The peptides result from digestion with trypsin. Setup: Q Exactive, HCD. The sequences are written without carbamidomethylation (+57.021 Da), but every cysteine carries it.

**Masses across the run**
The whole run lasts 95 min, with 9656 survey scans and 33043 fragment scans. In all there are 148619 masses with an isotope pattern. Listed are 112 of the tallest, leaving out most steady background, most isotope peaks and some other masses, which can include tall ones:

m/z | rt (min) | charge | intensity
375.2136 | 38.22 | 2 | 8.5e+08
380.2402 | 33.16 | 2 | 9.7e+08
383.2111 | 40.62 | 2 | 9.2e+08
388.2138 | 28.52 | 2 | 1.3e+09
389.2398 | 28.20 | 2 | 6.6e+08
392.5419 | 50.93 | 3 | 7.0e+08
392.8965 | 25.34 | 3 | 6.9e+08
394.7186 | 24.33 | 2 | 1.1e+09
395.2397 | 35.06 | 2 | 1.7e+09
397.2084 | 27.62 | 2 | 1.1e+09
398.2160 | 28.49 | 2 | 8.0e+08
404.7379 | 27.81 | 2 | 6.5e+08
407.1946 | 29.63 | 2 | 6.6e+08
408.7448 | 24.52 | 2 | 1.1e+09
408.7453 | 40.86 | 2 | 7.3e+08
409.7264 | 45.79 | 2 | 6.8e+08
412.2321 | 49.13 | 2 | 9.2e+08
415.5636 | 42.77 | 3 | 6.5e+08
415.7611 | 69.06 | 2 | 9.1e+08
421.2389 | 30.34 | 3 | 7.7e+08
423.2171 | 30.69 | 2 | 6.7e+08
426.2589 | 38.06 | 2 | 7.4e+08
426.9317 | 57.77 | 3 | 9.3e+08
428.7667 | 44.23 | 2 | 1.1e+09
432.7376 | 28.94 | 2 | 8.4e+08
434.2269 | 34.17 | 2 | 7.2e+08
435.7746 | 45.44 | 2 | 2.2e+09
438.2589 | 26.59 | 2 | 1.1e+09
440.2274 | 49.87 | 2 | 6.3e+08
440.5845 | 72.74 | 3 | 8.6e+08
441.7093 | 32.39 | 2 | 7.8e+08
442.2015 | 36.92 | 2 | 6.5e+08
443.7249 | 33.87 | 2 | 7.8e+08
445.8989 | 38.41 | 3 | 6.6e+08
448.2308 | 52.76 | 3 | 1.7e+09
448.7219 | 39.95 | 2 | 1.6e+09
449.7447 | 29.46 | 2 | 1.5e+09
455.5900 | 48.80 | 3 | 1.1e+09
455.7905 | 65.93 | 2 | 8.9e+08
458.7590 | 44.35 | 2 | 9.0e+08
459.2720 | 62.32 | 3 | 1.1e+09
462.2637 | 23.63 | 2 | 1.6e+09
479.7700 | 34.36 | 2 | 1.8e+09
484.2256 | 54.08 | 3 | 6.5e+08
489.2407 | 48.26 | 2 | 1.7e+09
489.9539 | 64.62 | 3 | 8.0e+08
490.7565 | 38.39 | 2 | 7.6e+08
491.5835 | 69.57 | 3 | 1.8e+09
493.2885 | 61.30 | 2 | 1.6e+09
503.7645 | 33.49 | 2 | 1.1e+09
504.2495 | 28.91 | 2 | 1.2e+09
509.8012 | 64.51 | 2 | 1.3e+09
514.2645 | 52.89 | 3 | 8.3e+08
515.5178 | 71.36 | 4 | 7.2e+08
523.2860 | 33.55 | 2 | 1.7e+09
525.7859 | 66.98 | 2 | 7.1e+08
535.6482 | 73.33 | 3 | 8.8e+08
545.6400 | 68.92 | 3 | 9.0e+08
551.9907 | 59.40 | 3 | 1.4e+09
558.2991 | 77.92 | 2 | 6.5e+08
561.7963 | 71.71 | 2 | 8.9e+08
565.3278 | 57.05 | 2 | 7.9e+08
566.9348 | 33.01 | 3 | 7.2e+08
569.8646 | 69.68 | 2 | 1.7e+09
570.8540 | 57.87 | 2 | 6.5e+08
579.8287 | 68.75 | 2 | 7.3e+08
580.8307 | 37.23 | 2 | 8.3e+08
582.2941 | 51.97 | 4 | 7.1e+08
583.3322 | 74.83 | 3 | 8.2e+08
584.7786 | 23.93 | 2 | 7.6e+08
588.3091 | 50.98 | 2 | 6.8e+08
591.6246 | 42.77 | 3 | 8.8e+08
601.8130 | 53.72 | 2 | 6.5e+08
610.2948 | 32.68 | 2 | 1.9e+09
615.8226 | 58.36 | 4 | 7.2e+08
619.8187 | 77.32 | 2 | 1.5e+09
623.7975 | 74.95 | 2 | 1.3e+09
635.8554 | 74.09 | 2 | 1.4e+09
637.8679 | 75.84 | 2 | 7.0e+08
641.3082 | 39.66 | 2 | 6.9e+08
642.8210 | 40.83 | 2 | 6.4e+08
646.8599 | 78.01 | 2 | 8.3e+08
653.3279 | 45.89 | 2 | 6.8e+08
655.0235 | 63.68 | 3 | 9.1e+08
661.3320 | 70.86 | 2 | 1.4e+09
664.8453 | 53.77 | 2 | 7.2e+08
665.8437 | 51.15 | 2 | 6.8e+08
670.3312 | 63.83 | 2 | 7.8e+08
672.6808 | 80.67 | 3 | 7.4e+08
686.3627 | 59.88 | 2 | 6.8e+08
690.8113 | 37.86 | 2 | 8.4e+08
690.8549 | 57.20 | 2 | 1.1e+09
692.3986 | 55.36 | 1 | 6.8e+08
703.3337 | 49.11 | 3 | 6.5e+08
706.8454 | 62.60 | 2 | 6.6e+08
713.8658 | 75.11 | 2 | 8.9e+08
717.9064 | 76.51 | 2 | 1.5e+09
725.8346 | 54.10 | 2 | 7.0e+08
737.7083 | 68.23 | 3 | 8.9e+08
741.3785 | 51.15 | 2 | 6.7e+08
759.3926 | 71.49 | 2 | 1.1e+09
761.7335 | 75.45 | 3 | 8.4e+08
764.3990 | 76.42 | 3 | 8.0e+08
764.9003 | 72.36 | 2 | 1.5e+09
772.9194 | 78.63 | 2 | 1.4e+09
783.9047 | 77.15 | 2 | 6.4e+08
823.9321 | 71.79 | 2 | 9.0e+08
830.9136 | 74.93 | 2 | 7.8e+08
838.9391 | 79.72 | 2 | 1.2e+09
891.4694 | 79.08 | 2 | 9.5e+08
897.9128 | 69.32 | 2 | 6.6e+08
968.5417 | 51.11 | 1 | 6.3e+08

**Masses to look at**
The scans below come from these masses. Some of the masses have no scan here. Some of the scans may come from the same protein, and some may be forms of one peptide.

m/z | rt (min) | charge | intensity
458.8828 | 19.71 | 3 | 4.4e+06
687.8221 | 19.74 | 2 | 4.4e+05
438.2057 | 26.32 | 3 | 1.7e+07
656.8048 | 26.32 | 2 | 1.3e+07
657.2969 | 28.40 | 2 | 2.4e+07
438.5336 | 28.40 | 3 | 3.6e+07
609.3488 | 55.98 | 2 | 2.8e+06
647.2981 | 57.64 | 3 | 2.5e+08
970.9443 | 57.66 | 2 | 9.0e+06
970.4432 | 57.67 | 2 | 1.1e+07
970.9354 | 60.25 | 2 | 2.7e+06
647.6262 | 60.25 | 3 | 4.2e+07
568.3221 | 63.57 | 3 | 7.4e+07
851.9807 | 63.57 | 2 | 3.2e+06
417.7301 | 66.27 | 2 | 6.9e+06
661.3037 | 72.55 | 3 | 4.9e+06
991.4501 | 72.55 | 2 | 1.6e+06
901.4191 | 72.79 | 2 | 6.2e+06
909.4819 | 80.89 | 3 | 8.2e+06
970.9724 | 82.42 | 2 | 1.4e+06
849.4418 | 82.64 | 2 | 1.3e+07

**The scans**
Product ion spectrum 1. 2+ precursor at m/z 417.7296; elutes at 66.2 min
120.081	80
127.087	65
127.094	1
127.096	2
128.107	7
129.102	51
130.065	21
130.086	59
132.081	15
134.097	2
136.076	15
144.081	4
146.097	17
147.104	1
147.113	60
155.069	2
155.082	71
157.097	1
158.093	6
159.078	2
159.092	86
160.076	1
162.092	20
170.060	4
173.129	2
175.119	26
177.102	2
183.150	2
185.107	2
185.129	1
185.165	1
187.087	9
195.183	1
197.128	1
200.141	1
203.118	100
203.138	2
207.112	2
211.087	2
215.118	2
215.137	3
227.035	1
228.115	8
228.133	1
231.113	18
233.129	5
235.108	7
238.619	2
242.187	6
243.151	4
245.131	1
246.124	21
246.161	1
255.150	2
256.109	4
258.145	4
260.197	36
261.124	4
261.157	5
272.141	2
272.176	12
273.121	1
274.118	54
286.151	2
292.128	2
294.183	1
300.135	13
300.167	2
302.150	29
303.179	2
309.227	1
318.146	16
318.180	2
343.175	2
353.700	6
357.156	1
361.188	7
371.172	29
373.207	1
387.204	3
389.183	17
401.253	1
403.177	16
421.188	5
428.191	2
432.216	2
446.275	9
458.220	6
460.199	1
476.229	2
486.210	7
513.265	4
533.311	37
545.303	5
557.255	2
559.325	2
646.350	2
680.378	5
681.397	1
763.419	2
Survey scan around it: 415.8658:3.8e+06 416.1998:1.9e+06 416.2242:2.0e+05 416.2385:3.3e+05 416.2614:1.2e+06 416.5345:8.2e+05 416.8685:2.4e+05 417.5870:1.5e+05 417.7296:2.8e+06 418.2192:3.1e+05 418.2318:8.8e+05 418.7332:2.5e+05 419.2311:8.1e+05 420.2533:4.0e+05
Suggested sequence: (+26.02)-AGFSWIK
How sure: 85%
Peak assignments:
120.08,imm. F
127.09,a2
129.10,y1-H2O
130.09,y1-NH3
147.11,y1
155.08,b2
159.09,imm. W
207.11,FS-CO internal
235.11,FS internal
242.19,y2-H2O
246.12,SW-CO internal
256.11,SW-H2O internal
260.20,y2
274.12,SW internal
292.13,GFS internal
302.15,b3
361.19,a4
371.17,b4-H2O
387.20,SWI internal
389.18,b4
403.18,FSW-H2O internal
421.19,FSW internal
446.28,y3
533.31,y4
557.26,b5-H2O
680.38,y5

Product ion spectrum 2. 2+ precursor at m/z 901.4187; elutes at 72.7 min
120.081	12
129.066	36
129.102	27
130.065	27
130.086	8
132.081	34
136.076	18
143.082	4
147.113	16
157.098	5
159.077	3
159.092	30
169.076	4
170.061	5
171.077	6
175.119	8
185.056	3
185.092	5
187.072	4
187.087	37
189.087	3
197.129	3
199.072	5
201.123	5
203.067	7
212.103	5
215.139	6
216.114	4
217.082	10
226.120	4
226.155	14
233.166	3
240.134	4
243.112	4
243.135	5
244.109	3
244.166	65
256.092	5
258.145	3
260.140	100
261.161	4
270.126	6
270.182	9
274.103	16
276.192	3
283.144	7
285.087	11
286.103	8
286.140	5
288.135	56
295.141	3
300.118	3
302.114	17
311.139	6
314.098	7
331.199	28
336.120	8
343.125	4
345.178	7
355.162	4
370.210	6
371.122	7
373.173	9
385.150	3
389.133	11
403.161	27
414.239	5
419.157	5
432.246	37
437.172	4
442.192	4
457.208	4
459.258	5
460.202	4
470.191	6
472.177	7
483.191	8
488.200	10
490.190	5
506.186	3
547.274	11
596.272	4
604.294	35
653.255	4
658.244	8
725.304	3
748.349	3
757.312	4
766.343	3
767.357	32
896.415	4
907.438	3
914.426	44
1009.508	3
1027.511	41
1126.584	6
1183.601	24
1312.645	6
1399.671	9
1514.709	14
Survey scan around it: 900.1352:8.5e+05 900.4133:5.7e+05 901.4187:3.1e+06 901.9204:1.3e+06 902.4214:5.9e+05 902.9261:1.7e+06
Suggested sequence: TWDSEGVIFYGDTSPK
How sure: 99%
Peak assignments:
120.08,imm. F
129.10,y1-H2O
130.09,y1-NH3
136.08,imm. Y
147.11,y1
157.10,GV internal
159.08,EG-CO internal
159.09,imm. W
171.08,TS-H2O internal
185.06,DS-H2O internal
185.09,SP internal
187.07,EG internal
189.09,TS internal
199.07,SE-H2O internal
203.07,DS internal
217.08,SE internal
226.16,y2-H2O
233.17,IF-CO internal
244.17,y2
256.09,SEG-H2O internal
260.14,a2
261.16,IF internal
270.13,b2-H2O
270.18,GVI internal
274.10,SEG internal
283.14,FY-CO internal
286.14,EGV internal
288.14,b2
302.11,WD internal
311.14,FY internal
331.20,y3
336.12,YGD internal
373.17,SEGV internal
385.15,b3-H2O
389.13,DSEG internal
403.16,b3
414.24,y4-H2O
432.25,y4
483.19,FYGD internal
490.19,b4
547.27,y5
604.29,y6
658.24,b6-H2O
757.31,b7-H2O
767.36,y7
896.42,y8-H2O
914.43,y8
1009.51,y9-H2O
1027.51,y9
1126.58,y10
1183.60,y11
1312.65,y12
1399.67,y13
1514.71,y14

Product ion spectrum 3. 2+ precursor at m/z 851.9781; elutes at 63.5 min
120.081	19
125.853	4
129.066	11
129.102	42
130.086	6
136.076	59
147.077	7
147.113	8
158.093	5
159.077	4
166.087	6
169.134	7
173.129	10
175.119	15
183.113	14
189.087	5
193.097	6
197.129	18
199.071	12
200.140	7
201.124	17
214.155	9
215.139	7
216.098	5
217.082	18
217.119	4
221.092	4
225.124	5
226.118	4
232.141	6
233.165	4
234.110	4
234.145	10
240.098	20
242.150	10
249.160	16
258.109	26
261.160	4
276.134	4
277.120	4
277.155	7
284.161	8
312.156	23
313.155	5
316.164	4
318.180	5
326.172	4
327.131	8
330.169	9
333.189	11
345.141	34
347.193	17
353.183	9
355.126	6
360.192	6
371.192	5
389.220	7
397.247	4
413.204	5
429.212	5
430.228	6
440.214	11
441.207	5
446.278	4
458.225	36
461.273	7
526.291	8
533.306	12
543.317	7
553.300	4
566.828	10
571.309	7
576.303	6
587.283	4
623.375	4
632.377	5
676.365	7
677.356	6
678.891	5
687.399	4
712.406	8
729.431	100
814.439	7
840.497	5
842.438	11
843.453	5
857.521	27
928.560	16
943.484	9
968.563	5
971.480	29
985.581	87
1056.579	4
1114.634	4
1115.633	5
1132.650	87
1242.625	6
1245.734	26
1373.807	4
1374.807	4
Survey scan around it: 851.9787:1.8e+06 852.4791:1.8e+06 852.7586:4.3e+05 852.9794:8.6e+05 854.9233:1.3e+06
Suggested sequence: LSEQLFGAKPVSLTGR
How sure: 99%
Peak assignments:
120.08,imm. F
129.07,GA internal
158.09,y1-NH3
159.08,TG internal
169.13,PV-CO internal
173.13,a2
175.12,y1
183.11,b2-H2O
189.09,SE-CO internal
197.13,PV internal
199.07,SE-H2O internal
200.14,AK internal
201.12,b2
214.16,QL-CO internal
215.14,LT internal
217.08,SE internal
232.14,y2
233.17,LF-CO internal
240.10,EQ-H2O internal
242.15,QL internal
258.11,EQ internal
261.16,LF internal
276.13,FGA internal
284.16,PVS internal
312.16,b3-H2O
316.16,y3-NH3
318.18,LFG internal
327.13,SEQ-H2O internal
330.17,b3
333.19,y3
345.14,SEQ internal
353.18,EQL-H2O internal
371.19,EQL internal
389.22,QLF internal
397.25,PVSL internal
430.23,a4
440.21,b4-H2O
446.28,y4
458.23,b4
533.31,y5
543.32,a5
553.30,b5-H2O
566.83,y11^2
571.31,b5
623.38,y12^2
632.38,y6
678.89,y13-NH3^2
687.40,y13^2
712.41,y7-NH3
729.43,y7
840.50,y8-NH3
857.52,y8
928.56,y9
968.56,y10-NH3
985.58,y10
1114.63,y11-H2O
1115.63,y11-NH3
1132.65,y11
1245.73,y12

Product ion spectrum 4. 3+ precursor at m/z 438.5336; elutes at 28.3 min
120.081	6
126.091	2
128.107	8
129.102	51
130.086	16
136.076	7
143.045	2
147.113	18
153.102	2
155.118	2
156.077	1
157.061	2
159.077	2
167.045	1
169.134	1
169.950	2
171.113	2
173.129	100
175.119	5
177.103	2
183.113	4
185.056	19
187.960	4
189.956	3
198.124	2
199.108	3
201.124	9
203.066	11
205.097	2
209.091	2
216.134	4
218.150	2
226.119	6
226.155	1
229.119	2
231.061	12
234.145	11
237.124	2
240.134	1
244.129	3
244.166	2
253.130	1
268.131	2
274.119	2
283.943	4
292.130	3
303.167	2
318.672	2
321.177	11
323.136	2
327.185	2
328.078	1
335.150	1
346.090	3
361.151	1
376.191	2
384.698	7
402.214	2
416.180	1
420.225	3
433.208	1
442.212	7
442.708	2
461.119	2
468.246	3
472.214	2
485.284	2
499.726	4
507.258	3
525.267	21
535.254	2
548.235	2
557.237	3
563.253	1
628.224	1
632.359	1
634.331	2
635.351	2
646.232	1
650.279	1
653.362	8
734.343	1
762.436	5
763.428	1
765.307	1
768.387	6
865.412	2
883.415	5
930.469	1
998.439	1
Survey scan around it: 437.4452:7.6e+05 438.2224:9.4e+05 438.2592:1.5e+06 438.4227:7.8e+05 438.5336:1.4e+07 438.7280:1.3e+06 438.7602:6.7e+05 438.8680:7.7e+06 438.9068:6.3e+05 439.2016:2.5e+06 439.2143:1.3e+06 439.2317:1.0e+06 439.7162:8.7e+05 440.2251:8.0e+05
Suggested sequence: SLDDN(+0.98)DKGFSSK
How sure: 99%
Peak assignments:
120.08,imm. F
129.10,y1-H2O
130.09,y1-NH3
147.11,y1
173.13,a2
177.10,GF-CO internal
183.11,b2-H2O
201.12,b2
203.07,DD-CO internal
205.10,GF internal
216.13,y2-H2O
229.12,LD internal
231.06,DD internal
234.15,y2
244.13,DK internal
274.12,GFS-H2O internal
292.13,GFS internal
303.17,y3-H2O
318.67,y6-NH3^2
321.18,y3
327.19,y6^2
346.09,DDN(+0.98) internal
384.70,y7^2
416.18,N(+0.98)DKG internal
420.23,KGFS internal
433.21,y8-H2O^2
442.21,y8^2
468.25,y4
499.73,y9^2
507.26,y5-H2O
525.27,y5
548.24,y10-H2O^2
557.24,y10^2
635.35,y6-H2O
653.36,y6
768.39,y7
865.41,y8-H2O
883.42,y8
998.44,y9

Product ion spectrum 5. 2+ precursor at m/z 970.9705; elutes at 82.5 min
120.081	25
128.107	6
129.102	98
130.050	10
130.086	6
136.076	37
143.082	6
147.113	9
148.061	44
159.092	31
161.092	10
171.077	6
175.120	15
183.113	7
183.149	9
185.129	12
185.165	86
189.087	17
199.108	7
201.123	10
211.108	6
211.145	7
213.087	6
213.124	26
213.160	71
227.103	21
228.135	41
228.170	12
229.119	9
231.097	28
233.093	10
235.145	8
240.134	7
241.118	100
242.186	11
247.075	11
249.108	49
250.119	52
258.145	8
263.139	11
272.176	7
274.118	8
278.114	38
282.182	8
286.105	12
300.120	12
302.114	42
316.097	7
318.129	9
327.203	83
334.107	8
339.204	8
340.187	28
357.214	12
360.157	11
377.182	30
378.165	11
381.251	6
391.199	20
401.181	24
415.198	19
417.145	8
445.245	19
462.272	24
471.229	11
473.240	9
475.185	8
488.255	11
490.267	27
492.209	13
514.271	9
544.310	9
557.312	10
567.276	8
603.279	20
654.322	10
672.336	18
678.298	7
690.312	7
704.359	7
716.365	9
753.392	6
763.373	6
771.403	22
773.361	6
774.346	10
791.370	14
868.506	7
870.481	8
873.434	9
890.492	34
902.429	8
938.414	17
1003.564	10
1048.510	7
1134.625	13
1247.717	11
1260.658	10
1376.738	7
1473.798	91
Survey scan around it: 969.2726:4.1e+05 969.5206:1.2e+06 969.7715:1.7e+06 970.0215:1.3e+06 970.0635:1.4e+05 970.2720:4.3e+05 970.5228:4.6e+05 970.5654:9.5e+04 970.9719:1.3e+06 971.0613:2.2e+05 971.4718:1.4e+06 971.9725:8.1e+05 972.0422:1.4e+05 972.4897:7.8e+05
Suggested sequence: VLNYVDWIKEVMDSTE
How sure: 99%
Peak assignments:
130.05,y1-H2O
136.08,imm. Y
148.06,y1
159.09,imm. W
185.17,a2
213.16,b2
231.10,y2-H2O
249.11,y2
316.10,MDS-H2O internal
318.13,y3-H2O
327.20,b3
334.11,MDS internal
339.20,KEV-H2O internal
357.21,KEV internal
360.16,EVM internal
377.18,NYV internal
378.17,YVD internal
391.20,LNY internal
401.18,VDW internal
415.20,DWI internal
462.27,a4
473.24,b4-NH3
475.19,EVMD internal
488.26,KEVM internal
490.27,b4
492.21,NYVD internal
557.31,b9-H2O^2
704.36,b6
938.41,y8
1260.66,b10

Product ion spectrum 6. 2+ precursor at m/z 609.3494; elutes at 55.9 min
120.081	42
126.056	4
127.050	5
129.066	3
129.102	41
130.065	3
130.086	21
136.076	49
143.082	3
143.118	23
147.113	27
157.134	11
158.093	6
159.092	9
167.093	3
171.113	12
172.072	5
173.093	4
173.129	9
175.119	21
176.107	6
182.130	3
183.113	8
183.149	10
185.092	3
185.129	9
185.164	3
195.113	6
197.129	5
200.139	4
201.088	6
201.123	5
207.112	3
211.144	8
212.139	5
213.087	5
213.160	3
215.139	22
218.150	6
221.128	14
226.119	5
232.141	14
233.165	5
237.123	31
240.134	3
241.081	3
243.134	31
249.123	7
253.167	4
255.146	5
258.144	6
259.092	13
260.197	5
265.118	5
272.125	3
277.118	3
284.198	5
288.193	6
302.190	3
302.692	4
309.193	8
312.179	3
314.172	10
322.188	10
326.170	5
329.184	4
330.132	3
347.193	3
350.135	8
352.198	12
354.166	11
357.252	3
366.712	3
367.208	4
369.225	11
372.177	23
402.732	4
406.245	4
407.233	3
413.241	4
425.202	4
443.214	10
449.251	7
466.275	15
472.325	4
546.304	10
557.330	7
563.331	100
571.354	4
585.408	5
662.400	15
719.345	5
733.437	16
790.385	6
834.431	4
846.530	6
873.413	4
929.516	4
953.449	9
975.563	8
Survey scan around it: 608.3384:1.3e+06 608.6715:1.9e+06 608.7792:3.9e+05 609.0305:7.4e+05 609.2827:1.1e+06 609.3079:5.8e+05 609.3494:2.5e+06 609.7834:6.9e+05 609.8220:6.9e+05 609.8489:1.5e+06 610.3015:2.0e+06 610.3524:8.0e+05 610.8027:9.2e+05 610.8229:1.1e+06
Suggested sequence: IEELAVPPPPR
How sure: 99%
Peak assignments:
158.09,y1-NH3
175.12,y1
215.14,a2
243.13,b2
255.15,y2-NH3
284.20,LAV internal
314.17,ELA internal
352.20,y3-NH3
354.17,b3-H2O
369.23,y3
372.18,b3
413.24,ELAV internal
443.21,EELA internal
449.25,y4-NH3
466.28,y4
546.30,y5-NH3
563.33,y5
662.40,y6
733.44,y7
975.56,y9

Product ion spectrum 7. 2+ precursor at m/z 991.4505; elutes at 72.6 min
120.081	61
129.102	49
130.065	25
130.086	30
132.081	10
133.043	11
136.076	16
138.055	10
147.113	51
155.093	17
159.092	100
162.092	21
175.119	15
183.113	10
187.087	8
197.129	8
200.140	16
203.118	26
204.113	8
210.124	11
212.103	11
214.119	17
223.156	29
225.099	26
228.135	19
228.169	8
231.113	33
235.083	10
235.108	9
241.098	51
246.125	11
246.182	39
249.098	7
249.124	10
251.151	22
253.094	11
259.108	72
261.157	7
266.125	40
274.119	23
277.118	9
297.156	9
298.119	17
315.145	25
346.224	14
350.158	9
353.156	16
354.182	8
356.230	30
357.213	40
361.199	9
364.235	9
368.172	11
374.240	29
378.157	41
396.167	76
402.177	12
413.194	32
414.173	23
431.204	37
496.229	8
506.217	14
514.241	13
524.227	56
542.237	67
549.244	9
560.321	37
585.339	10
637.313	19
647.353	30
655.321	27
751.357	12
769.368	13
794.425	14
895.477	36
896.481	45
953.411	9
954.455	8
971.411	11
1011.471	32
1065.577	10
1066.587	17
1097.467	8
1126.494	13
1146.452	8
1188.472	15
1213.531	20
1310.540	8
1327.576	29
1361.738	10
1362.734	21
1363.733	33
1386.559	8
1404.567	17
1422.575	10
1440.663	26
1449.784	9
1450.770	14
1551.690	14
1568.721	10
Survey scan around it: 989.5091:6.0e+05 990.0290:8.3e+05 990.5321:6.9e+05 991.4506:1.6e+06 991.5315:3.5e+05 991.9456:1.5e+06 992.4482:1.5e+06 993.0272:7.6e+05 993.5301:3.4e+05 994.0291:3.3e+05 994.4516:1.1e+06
Suggested sequence: (+42.01)-FSHQLNSDGCFSWQVK
How sure: 85%
Peak assignments:
120.08,imm. F
129.10,y1-H2O
130.09,y1-NH3
133.04,imm. C(cam)
147.11,y1
159.09,imm. W
162.09,a1
200.14,LN-CO internal
225.10,SH internal
228.14,LN internal
228.17,y2-H2O
235.11,FS internal
246.13,SW-CO internal
246.18,y2
249.12,a2
259.11,b2-H2O
266.13,HQ internal
274.12,SW internal
277.12,b2
315.15,WQ internal
353.16,SHQ internal
356.23,y3-H2O
357.21,y3-NH3
374.24,y3
396.17,b3-H2O
402.18,SWQ internal
414.17,b3
506.22,b9-NH3^2
514.24,a4
524.23,b4-H2O
542.24,b4
549.24,FSWQ internal
560.32,y4
637.31,b5-H2O
647.35,y5
655.32,b5
751.36,b6-H2O
769.37,b6
794.43,y6
953.41,b8-H2O
954.46,y7
1011.47,y8
1126.49,y9
1188.47,b10
1213.53,y10
1310.54,y11-NH3
1327.58,y11
1404.57,b12-H2O
1422.58,b12
1440.66,y12
1551.69,y13-NH3
1568.72,y13

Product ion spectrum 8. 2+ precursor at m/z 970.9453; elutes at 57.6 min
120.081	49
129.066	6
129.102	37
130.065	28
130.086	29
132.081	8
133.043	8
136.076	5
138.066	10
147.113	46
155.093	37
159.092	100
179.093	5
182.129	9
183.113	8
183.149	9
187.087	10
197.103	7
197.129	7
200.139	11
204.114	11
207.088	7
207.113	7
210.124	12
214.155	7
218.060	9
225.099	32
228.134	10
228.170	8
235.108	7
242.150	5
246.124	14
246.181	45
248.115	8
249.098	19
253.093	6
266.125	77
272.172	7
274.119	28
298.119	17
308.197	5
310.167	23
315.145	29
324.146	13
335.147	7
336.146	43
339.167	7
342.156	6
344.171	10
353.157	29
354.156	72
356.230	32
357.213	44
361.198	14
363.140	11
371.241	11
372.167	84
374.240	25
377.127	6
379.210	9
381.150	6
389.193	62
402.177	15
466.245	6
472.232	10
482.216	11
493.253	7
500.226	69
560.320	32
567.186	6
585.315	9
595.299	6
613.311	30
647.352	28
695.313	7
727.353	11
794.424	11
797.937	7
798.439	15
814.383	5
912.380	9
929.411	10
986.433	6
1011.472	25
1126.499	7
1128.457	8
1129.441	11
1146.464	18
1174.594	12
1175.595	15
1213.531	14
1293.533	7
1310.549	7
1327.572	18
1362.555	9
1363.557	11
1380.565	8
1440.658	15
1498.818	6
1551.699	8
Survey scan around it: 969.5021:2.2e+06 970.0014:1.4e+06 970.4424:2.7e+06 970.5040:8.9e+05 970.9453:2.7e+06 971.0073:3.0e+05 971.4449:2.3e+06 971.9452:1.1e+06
Suggested sequence: FSHQLNSDGCFSWQVK isolated at M+1
How sure: 99%
Peak assignments:
120.08,imm. F
129.10,y1-H2O
130.09,y1-NH3
133.04,imm. C(cam)
147.11,y1
159.09,imm. W
197.10,SH-CO internal
200.14,LN-CO internal
207.09,SH-H2O internal
207.11,a2
214.16,QL-CO internal
218.06,GC internal
225.10,SH internal
228.13,LN internal
228.17,y2-H2O
235.11,b2
242.15,QL internal
246.12,SW-CO internal
246.18,y2
266.13,HQ internal
274.12,SW internal
315.15,WQ internal
335.15,SHQ-H2O internal
344.17,a3
353.16,SHQ internal
354.16,b3-H2O
356.23,y3-H2O
357.21,y3-NH3
372.17,b3
374.24,y3
379.21,HQL internal
402.18,SWQ internal
472.23,a4
482.22,b4-H2O
493.25,HQLN internal
500.23,b4
560.32,y4
585.32,a5
595.30,b5-H2O
613.31,b5
647.35,y5
727.35,b6
794.42,y6
814.38,b7
912.38,b8-NH3
929.41,b8
986.43,b9
1011.47,y8
1126.50,y9
1128.46,b10-H2O
1129.44,b10-NH3
1146.46,b10
1213.53,y10
1293.53,b11
1310.55,y11-NH3
1327.57,y11
1362.56,b12-H2O
1363.56,b12-H2O iso1
1380.57,b12
1440.66,y12
1551.70,y13-NH3

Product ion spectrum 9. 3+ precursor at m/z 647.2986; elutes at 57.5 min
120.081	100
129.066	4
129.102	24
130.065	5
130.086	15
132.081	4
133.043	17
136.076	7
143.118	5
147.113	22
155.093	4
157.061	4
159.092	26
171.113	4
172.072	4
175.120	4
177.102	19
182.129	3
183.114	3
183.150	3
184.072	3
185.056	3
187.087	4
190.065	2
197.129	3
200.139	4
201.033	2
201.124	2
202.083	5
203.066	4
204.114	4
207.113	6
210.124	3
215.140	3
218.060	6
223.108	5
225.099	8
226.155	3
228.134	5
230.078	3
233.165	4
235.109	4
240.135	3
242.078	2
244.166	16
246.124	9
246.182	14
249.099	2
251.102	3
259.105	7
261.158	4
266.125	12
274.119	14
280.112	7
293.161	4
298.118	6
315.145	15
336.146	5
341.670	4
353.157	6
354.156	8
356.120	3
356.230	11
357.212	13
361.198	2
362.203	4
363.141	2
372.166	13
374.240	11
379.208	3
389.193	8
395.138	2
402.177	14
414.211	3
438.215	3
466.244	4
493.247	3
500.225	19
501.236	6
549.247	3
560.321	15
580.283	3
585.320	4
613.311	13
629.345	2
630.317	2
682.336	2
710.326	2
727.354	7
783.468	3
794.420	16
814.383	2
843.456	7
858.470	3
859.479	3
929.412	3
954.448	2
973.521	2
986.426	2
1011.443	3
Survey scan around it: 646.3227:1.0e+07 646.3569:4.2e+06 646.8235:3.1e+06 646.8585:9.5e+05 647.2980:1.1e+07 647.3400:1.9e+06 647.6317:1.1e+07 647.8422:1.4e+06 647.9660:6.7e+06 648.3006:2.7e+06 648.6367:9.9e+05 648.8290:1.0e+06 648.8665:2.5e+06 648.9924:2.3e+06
Against scan 7, this peptide measures about 42.01 Da lighter. Recurring here: scan 7's y1, y2, y3, y4, y6 and y7. Moved by the same mass: scan 7's b2 to 235.11, b3 to 372.17, b4 to 500.23, b5 to 613.31, b6 to 727.35.
Suggested sequence: FSHQLNSDGCFSWQVK
How sure: 99%
Peak assignments:
120.08,imm. F
129.10,y1-H2O
130.09,y1-NH3
133.04,imm. C(cam)
147.11,y1
159.09,imm. W
184.07,NS-H2O internal
185.06,SD-H2O internal
190.07,GC-CO internal
200.14,LN-CO internal
202.08,NS internal
203.07,SD internal
207.11,a2
218.06,GC internal
225.10,SH internal
228.13,LN internal
235.11,b2
246.12,SW-CO internal
246.18,y2
266.13,HQ internal
274.12,SW internal
315.15,WQ internal
353.16,SHQ internal
354.16,b3-H2O
356.23,y3-H2O
357.21,y3-NH3
372.17,b3
374.24,y3
379.21,HQL internal
395.14,CFS internal
402.18,SWQ internal
414.21,WQV internal
466.24,SHQL internal
500.23,b4
549.25,FSWQ internal
560.32,y4
585.32,a5
613.31,b5
629.35,y5-H2O
710.33,b6-NH3
727.35,b6
794.42,y6
814.38,b7
929.41,b8
954.45,y7
986.43,b9

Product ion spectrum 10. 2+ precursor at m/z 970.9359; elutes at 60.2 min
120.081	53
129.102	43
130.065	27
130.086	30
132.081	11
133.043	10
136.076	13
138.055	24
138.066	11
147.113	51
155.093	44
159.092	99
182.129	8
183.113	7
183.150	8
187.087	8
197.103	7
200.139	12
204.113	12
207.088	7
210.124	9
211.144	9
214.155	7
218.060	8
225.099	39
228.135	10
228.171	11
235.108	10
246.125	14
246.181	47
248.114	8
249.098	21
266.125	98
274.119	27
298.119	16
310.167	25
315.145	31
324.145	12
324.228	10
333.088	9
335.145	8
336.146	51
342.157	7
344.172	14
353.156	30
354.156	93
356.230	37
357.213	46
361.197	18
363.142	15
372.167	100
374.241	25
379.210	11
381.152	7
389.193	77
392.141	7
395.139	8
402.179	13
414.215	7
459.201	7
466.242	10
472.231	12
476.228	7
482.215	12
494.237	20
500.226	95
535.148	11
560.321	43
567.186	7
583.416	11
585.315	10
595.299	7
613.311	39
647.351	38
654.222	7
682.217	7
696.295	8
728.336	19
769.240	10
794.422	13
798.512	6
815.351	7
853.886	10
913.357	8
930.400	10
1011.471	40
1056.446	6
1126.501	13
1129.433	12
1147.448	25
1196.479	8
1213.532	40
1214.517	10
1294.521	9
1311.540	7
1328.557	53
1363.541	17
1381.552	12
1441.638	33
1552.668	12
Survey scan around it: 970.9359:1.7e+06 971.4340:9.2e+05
Against scan 9, the neutral mass is about 0.98 Da heavier. The peaks in common include that scan's b3, b4, b5, y1, y2, y3, y4 and y6. Shifted by that mass: that scan's b6 to 728.34, b8 to 930.40.
Suggested sequence: FSHQLN(+0.98)SDGCFSWQVK
How sure: 99%
Peak assignments:
120.08,imm. F
129.10,y1-H2O
130.09,y1-NH3
133.04,imm. C(cam)
147.11,y1
159.09,imm. W
197.10,SH-CO internal
200.14,QV-CO internal
207.09,SH-H2O internal
218.06,GC internal
225.10,SH internal
228.14,QV internal
228.17,y2-H2O
235.11,b2
246.13,SW-CO internal
246.18,y2
266.13,HQ internal
274.12,SW internal
315.15,WQ internal
333.09,DGC internal
335.15,SHQ-H2O internal
344.17,a3
353.16,SHQ internal
354.16,b3-H2O
356.23,y3-H2O
357.21,y3-NH3
372.17,b3
374.24,y3
379.21,HQL internal
395.14,CFS internal
402.18,SWQ internal
414.22,WQV internal
466.24,SHQL internal
472.23,a4
482.22,b4-H2O
494.24,HQLN(+0.98) internal
500.23,b4
560.32,y4
585.32,a5
595.30,b5-H2O
613.31,b5
647.35,y5
728.34,b6
794.42,y6
853.89,y14^2
930.40,b8
1011.47,y8
1126.50,y9
1129.43,b10-H2O
1147.45,b10
1213.53,y10
1294.52,b11
1311.54,y11-NH3
1328.56,y11
1363.54,b12-H2O
1381.55,b12
1441.64,y12
1552.67,y13-NH3

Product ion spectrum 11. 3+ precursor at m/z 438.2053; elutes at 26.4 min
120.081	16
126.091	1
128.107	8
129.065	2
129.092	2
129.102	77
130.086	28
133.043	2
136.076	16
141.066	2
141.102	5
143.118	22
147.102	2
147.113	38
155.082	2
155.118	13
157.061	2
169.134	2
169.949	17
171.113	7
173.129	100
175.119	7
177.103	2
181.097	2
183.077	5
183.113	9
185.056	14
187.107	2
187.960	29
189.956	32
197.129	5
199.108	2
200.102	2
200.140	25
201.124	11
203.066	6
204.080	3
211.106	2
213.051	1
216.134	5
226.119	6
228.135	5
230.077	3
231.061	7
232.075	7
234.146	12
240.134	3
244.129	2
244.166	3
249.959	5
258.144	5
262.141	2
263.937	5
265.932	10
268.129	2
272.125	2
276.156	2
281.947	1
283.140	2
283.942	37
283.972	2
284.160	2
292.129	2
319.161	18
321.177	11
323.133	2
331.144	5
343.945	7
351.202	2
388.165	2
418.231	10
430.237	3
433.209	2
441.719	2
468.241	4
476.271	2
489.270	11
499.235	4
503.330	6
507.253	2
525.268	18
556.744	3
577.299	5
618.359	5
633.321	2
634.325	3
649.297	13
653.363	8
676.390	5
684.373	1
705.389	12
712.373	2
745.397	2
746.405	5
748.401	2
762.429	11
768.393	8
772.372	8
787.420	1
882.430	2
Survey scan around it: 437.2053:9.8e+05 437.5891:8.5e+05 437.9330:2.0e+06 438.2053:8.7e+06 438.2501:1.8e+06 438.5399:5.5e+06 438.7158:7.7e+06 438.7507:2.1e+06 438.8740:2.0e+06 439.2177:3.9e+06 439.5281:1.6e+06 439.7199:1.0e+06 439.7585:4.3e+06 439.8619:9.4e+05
Relative to scan 4, this peptide measures about 0.98 Da lighter. The peaks in common include scan 4's b2, y1, y2, y3, y4, y5, y6 and y7. Moved by the same mass, divided by the ion's charge: scan 4's y8 to 882.43, y8^2 to 441.72, y9^2 to 499.24, y10^2 to 556.74.
Suggested sequence: SLDDNDKGFSSK
How sure: 99%
Peak assignments:
120.08,imm. F
129.10,y1-H2O
130.09,y1-NH3
147.11,y1
173.13,a2
183.11,b2-H2O
201.12,b2
216.13,y2-H2O
234.15,y2
292.13,GFS internal
321.18,y3
433.21,y8-NH3^2
441.72,y8^2
468.24,y4
499.24,y9^2
507.25,y5-H2O
525.27,y5
556.74,y10^2
653.36,y6
768.39,y7
882.43,y8

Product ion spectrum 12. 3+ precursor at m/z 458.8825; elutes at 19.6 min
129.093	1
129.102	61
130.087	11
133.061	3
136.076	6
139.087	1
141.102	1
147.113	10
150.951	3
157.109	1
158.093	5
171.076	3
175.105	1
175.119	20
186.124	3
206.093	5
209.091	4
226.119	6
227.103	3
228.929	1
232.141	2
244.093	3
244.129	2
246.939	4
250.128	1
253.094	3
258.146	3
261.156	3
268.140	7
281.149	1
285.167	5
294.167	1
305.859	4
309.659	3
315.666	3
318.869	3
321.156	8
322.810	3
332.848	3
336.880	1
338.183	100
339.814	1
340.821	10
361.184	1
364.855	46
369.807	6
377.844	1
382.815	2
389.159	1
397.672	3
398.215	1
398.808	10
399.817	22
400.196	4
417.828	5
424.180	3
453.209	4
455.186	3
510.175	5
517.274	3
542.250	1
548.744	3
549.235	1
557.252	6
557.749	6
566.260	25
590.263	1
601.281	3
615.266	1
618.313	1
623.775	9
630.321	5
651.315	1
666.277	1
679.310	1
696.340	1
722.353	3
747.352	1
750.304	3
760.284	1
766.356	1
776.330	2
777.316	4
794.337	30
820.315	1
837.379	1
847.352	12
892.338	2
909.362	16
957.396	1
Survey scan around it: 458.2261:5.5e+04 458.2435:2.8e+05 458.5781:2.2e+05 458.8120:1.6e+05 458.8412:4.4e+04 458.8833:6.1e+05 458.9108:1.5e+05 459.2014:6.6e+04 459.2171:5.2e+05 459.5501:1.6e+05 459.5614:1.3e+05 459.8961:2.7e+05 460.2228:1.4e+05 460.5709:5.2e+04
Suggested sequence: KDQRPCHDYR
How sure: 99%
Peak assignments:
136.08,imm. Y
157.11,y1-H2O
158.09,y1-NH3
175.12,y1
226.12,b2-H2O
227.10,b2-NH3
244.13,b2
321.16,y2-NH3
338.18,y2
377.84,y8^3
400.20,DQR internal
424.18,y6^2
453.21,y3
510.18,PCHD internal
542.25,QRPC internal
557.25,y8-H2O^2
557.75,y8-NH3^2
566.26,y8^2
590.26,y4
615.27,y9-NH3^2
623.78,y9^2
750.30,y5
847.35,y6

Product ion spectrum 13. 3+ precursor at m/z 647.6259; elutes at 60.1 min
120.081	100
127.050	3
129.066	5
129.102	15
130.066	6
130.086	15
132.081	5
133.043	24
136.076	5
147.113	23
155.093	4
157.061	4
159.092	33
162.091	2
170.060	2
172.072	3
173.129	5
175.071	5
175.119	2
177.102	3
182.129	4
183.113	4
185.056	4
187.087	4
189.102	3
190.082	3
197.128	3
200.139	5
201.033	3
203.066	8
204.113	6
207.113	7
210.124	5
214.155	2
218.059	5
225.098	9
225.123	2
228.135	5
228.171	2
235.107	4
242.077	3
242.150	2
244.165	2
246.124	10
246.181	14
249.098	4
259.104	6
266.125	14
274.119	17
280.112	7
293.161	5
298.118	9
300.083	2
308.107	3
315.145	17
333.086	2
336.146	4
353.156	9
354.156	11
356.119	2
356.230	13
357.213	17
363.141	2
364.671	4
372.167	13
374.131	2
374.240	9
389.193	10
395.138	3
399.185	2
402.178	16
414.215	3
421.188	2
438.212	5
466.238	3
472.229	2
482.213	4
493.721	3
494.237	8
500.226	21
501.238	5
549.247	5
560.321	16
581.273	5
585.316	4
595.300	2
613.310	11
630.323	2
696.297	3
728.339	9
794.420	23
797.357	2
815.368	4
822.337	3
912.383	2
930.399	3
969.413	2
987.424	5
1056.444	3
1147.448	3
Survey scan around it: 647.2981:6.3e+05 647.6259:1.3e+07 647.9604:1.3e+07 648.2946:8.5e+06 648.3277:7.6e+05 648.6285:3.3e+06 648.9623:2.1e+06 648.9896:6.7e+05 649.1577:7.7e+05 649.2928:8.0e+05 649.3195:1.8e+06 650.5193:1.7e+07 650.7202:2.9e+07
The same neutral mass as scan 10, at another charge and at about the same time. Recurring here: scan 10's b6, b8, b10, y1, y2, y3, y4 and y6.
Suggested sequence: FSHQLN(+0.98)SDGCFSWQVK
How sure: 99%
Peak assignments:
120.08,imm. F
129.10,y1-H2O
130.09,y1-NH3
133.04,imm. C(cam)
147.11,y1
159.09,imm. W
175.07,N(+0.98)S-CO internal
185.06,N(+0.98)S-H2O internal
200.14,QV-CO internal
203.07,N(+0.98)S internal
207.11,a2
214.16,QL-CO internal
218.06,GC internal
225.10,SH internal
228.14,QV internal
228.17,y2-H2O
235.11,b2
242.15,QL internal
246.12,SW-CO internal
246.18,y2
266.13,HQ internal
274.12,SW internal
280.11,CF-CO internal
308.11,CF internal
315.15,WQ internal
333.09,DGC internal
353.16,SHQ internal
354.16,b3-H2O
356.23,y3-H2O
357.21,y3-NH3
364.67,b6^2
372.17,b3
374.24,y3
395.14,CFS internal
399.19,b7-H2O^2
402.18,SWQ internal
414.22,WQV internal
421.19,FSW internal
466.24,SHQL internal
472.23,a4
482.21,b4-H2O
494.24,HQLN(+0.98) internal
500.23,b4
549.25,FSWQ internal
560.32,y4
585.32,a5
595.30,b5-H2O
613.31,b5
630.32,y5-NH3
728.34,b6
794.42,y6
797.36,b7-H2O
815.37,b7
912.38,b8-H2O
930.40,b8
969.41,b9-H2O
987.42,b9
1147.45,b10

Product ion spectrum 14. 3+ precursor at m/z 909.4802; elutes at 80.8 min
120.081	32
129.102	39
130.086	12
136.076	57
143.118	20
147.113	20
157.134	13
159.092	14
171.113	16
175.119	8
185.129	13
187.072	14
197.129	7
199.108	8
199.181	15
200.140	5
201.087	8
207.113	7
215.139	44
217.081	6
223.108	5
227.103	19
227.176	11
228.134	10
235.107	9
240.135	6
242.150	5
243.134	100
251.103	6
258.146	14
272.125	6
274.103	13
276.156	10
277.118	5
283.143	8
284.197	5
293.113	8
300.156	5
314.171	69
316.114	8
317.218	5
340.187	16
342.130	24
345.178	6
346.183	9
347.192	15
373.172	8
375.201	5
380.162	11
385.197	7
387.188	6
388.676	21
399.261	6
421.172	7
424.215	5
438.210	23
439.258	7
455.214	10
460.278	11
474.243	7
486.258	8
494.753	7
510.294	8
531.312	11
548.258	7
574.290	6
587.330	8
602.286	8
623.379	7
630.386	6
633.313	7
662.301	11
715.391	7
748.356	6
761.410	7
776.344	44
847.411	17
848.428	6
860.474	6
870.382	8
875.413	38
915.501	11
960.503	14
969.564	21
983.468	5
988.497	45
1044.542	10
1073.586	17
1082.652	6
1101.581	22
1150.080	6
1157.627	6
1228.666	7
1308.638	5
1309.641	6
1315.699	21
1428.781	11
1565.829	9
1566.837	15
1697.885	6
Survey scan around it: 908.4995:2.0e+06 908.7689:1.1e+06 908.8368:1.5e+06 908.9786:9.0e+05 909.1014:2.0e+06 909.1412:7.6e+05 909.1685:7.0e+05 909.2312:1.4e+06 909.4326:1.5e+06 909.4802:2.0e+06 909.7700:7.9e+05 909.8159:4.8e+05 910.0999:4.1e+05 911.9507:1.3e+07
Suggested sequence: LEALPEDLFMHLSALESLQLQGNR isolated at M+2
How sure: 99%
Peak assignments:
120.08,imm. F
175.12,y1
215.14,a2
243.13,b2
314.17,b3
340.19,LPE internal
342.13,PED internal
346.18,y3
455.21,LPED internal
474.24,y4
587.33,y5
602.29,PEDLF internal
715.39,y6
915.50,y8
1044.54,y9
1157.63,y10
1228.67,y11
1315.70,y12
1428.78,y13
1565.83,y14
1566.84,y14 iso1

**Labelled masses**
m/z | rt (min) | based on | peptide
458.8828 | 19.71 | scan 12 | KDQRPCHDYR
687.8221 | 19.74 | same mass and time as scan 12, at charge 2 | KDQRPCHDYR
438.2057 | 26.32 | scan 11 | SLDDNDKGFSSK
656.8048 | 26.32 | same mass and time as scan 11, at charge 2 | SLDDNDKGFSSK
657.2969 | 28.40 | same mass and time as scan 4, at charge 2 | SLDDN(+0.98)DKGFSSK
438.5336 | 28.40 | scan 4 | SLDDN(+0.98)DKGFSSK
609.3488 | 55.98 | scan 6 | IEELAVPPPPR
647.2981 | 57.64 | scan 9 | FSHQLNSDGCFSWQVK
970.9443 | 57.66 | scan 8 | FSHQLNSDGCFSWQVK isolated at M+1
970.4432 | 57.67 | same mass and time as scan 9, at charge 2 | FSHQLNSDGCFSWQVK
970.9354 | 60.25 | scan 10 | FSHQLN(+0.98)SDGCFSWQVK
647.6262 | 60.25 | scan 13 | FSHQLN(+0.98)SDGCFSWQVK
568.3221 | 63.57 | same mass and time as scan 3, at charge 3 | LSEQLFGAKPVSLTGR
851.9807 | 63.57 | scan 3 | LSEQLFGAKPVSLTGR
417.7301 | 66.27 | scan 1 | (+26.02)-AGFSWIK
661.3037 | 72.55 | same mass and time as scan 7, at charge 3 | (+42.01)-FSHQLNSDGCFSWQVK
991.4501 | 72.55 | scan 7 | (+42.01)-FSHQLNSDGCFSWQVK
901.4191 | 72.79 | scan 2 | TWDSEGVIFYGDTSPK
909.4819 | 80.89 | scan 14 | LEALPEDLFMHLSALESLQLQGNR isolated at M+2
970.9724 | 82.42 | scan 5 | VLNYVDWIKEVMDSTE
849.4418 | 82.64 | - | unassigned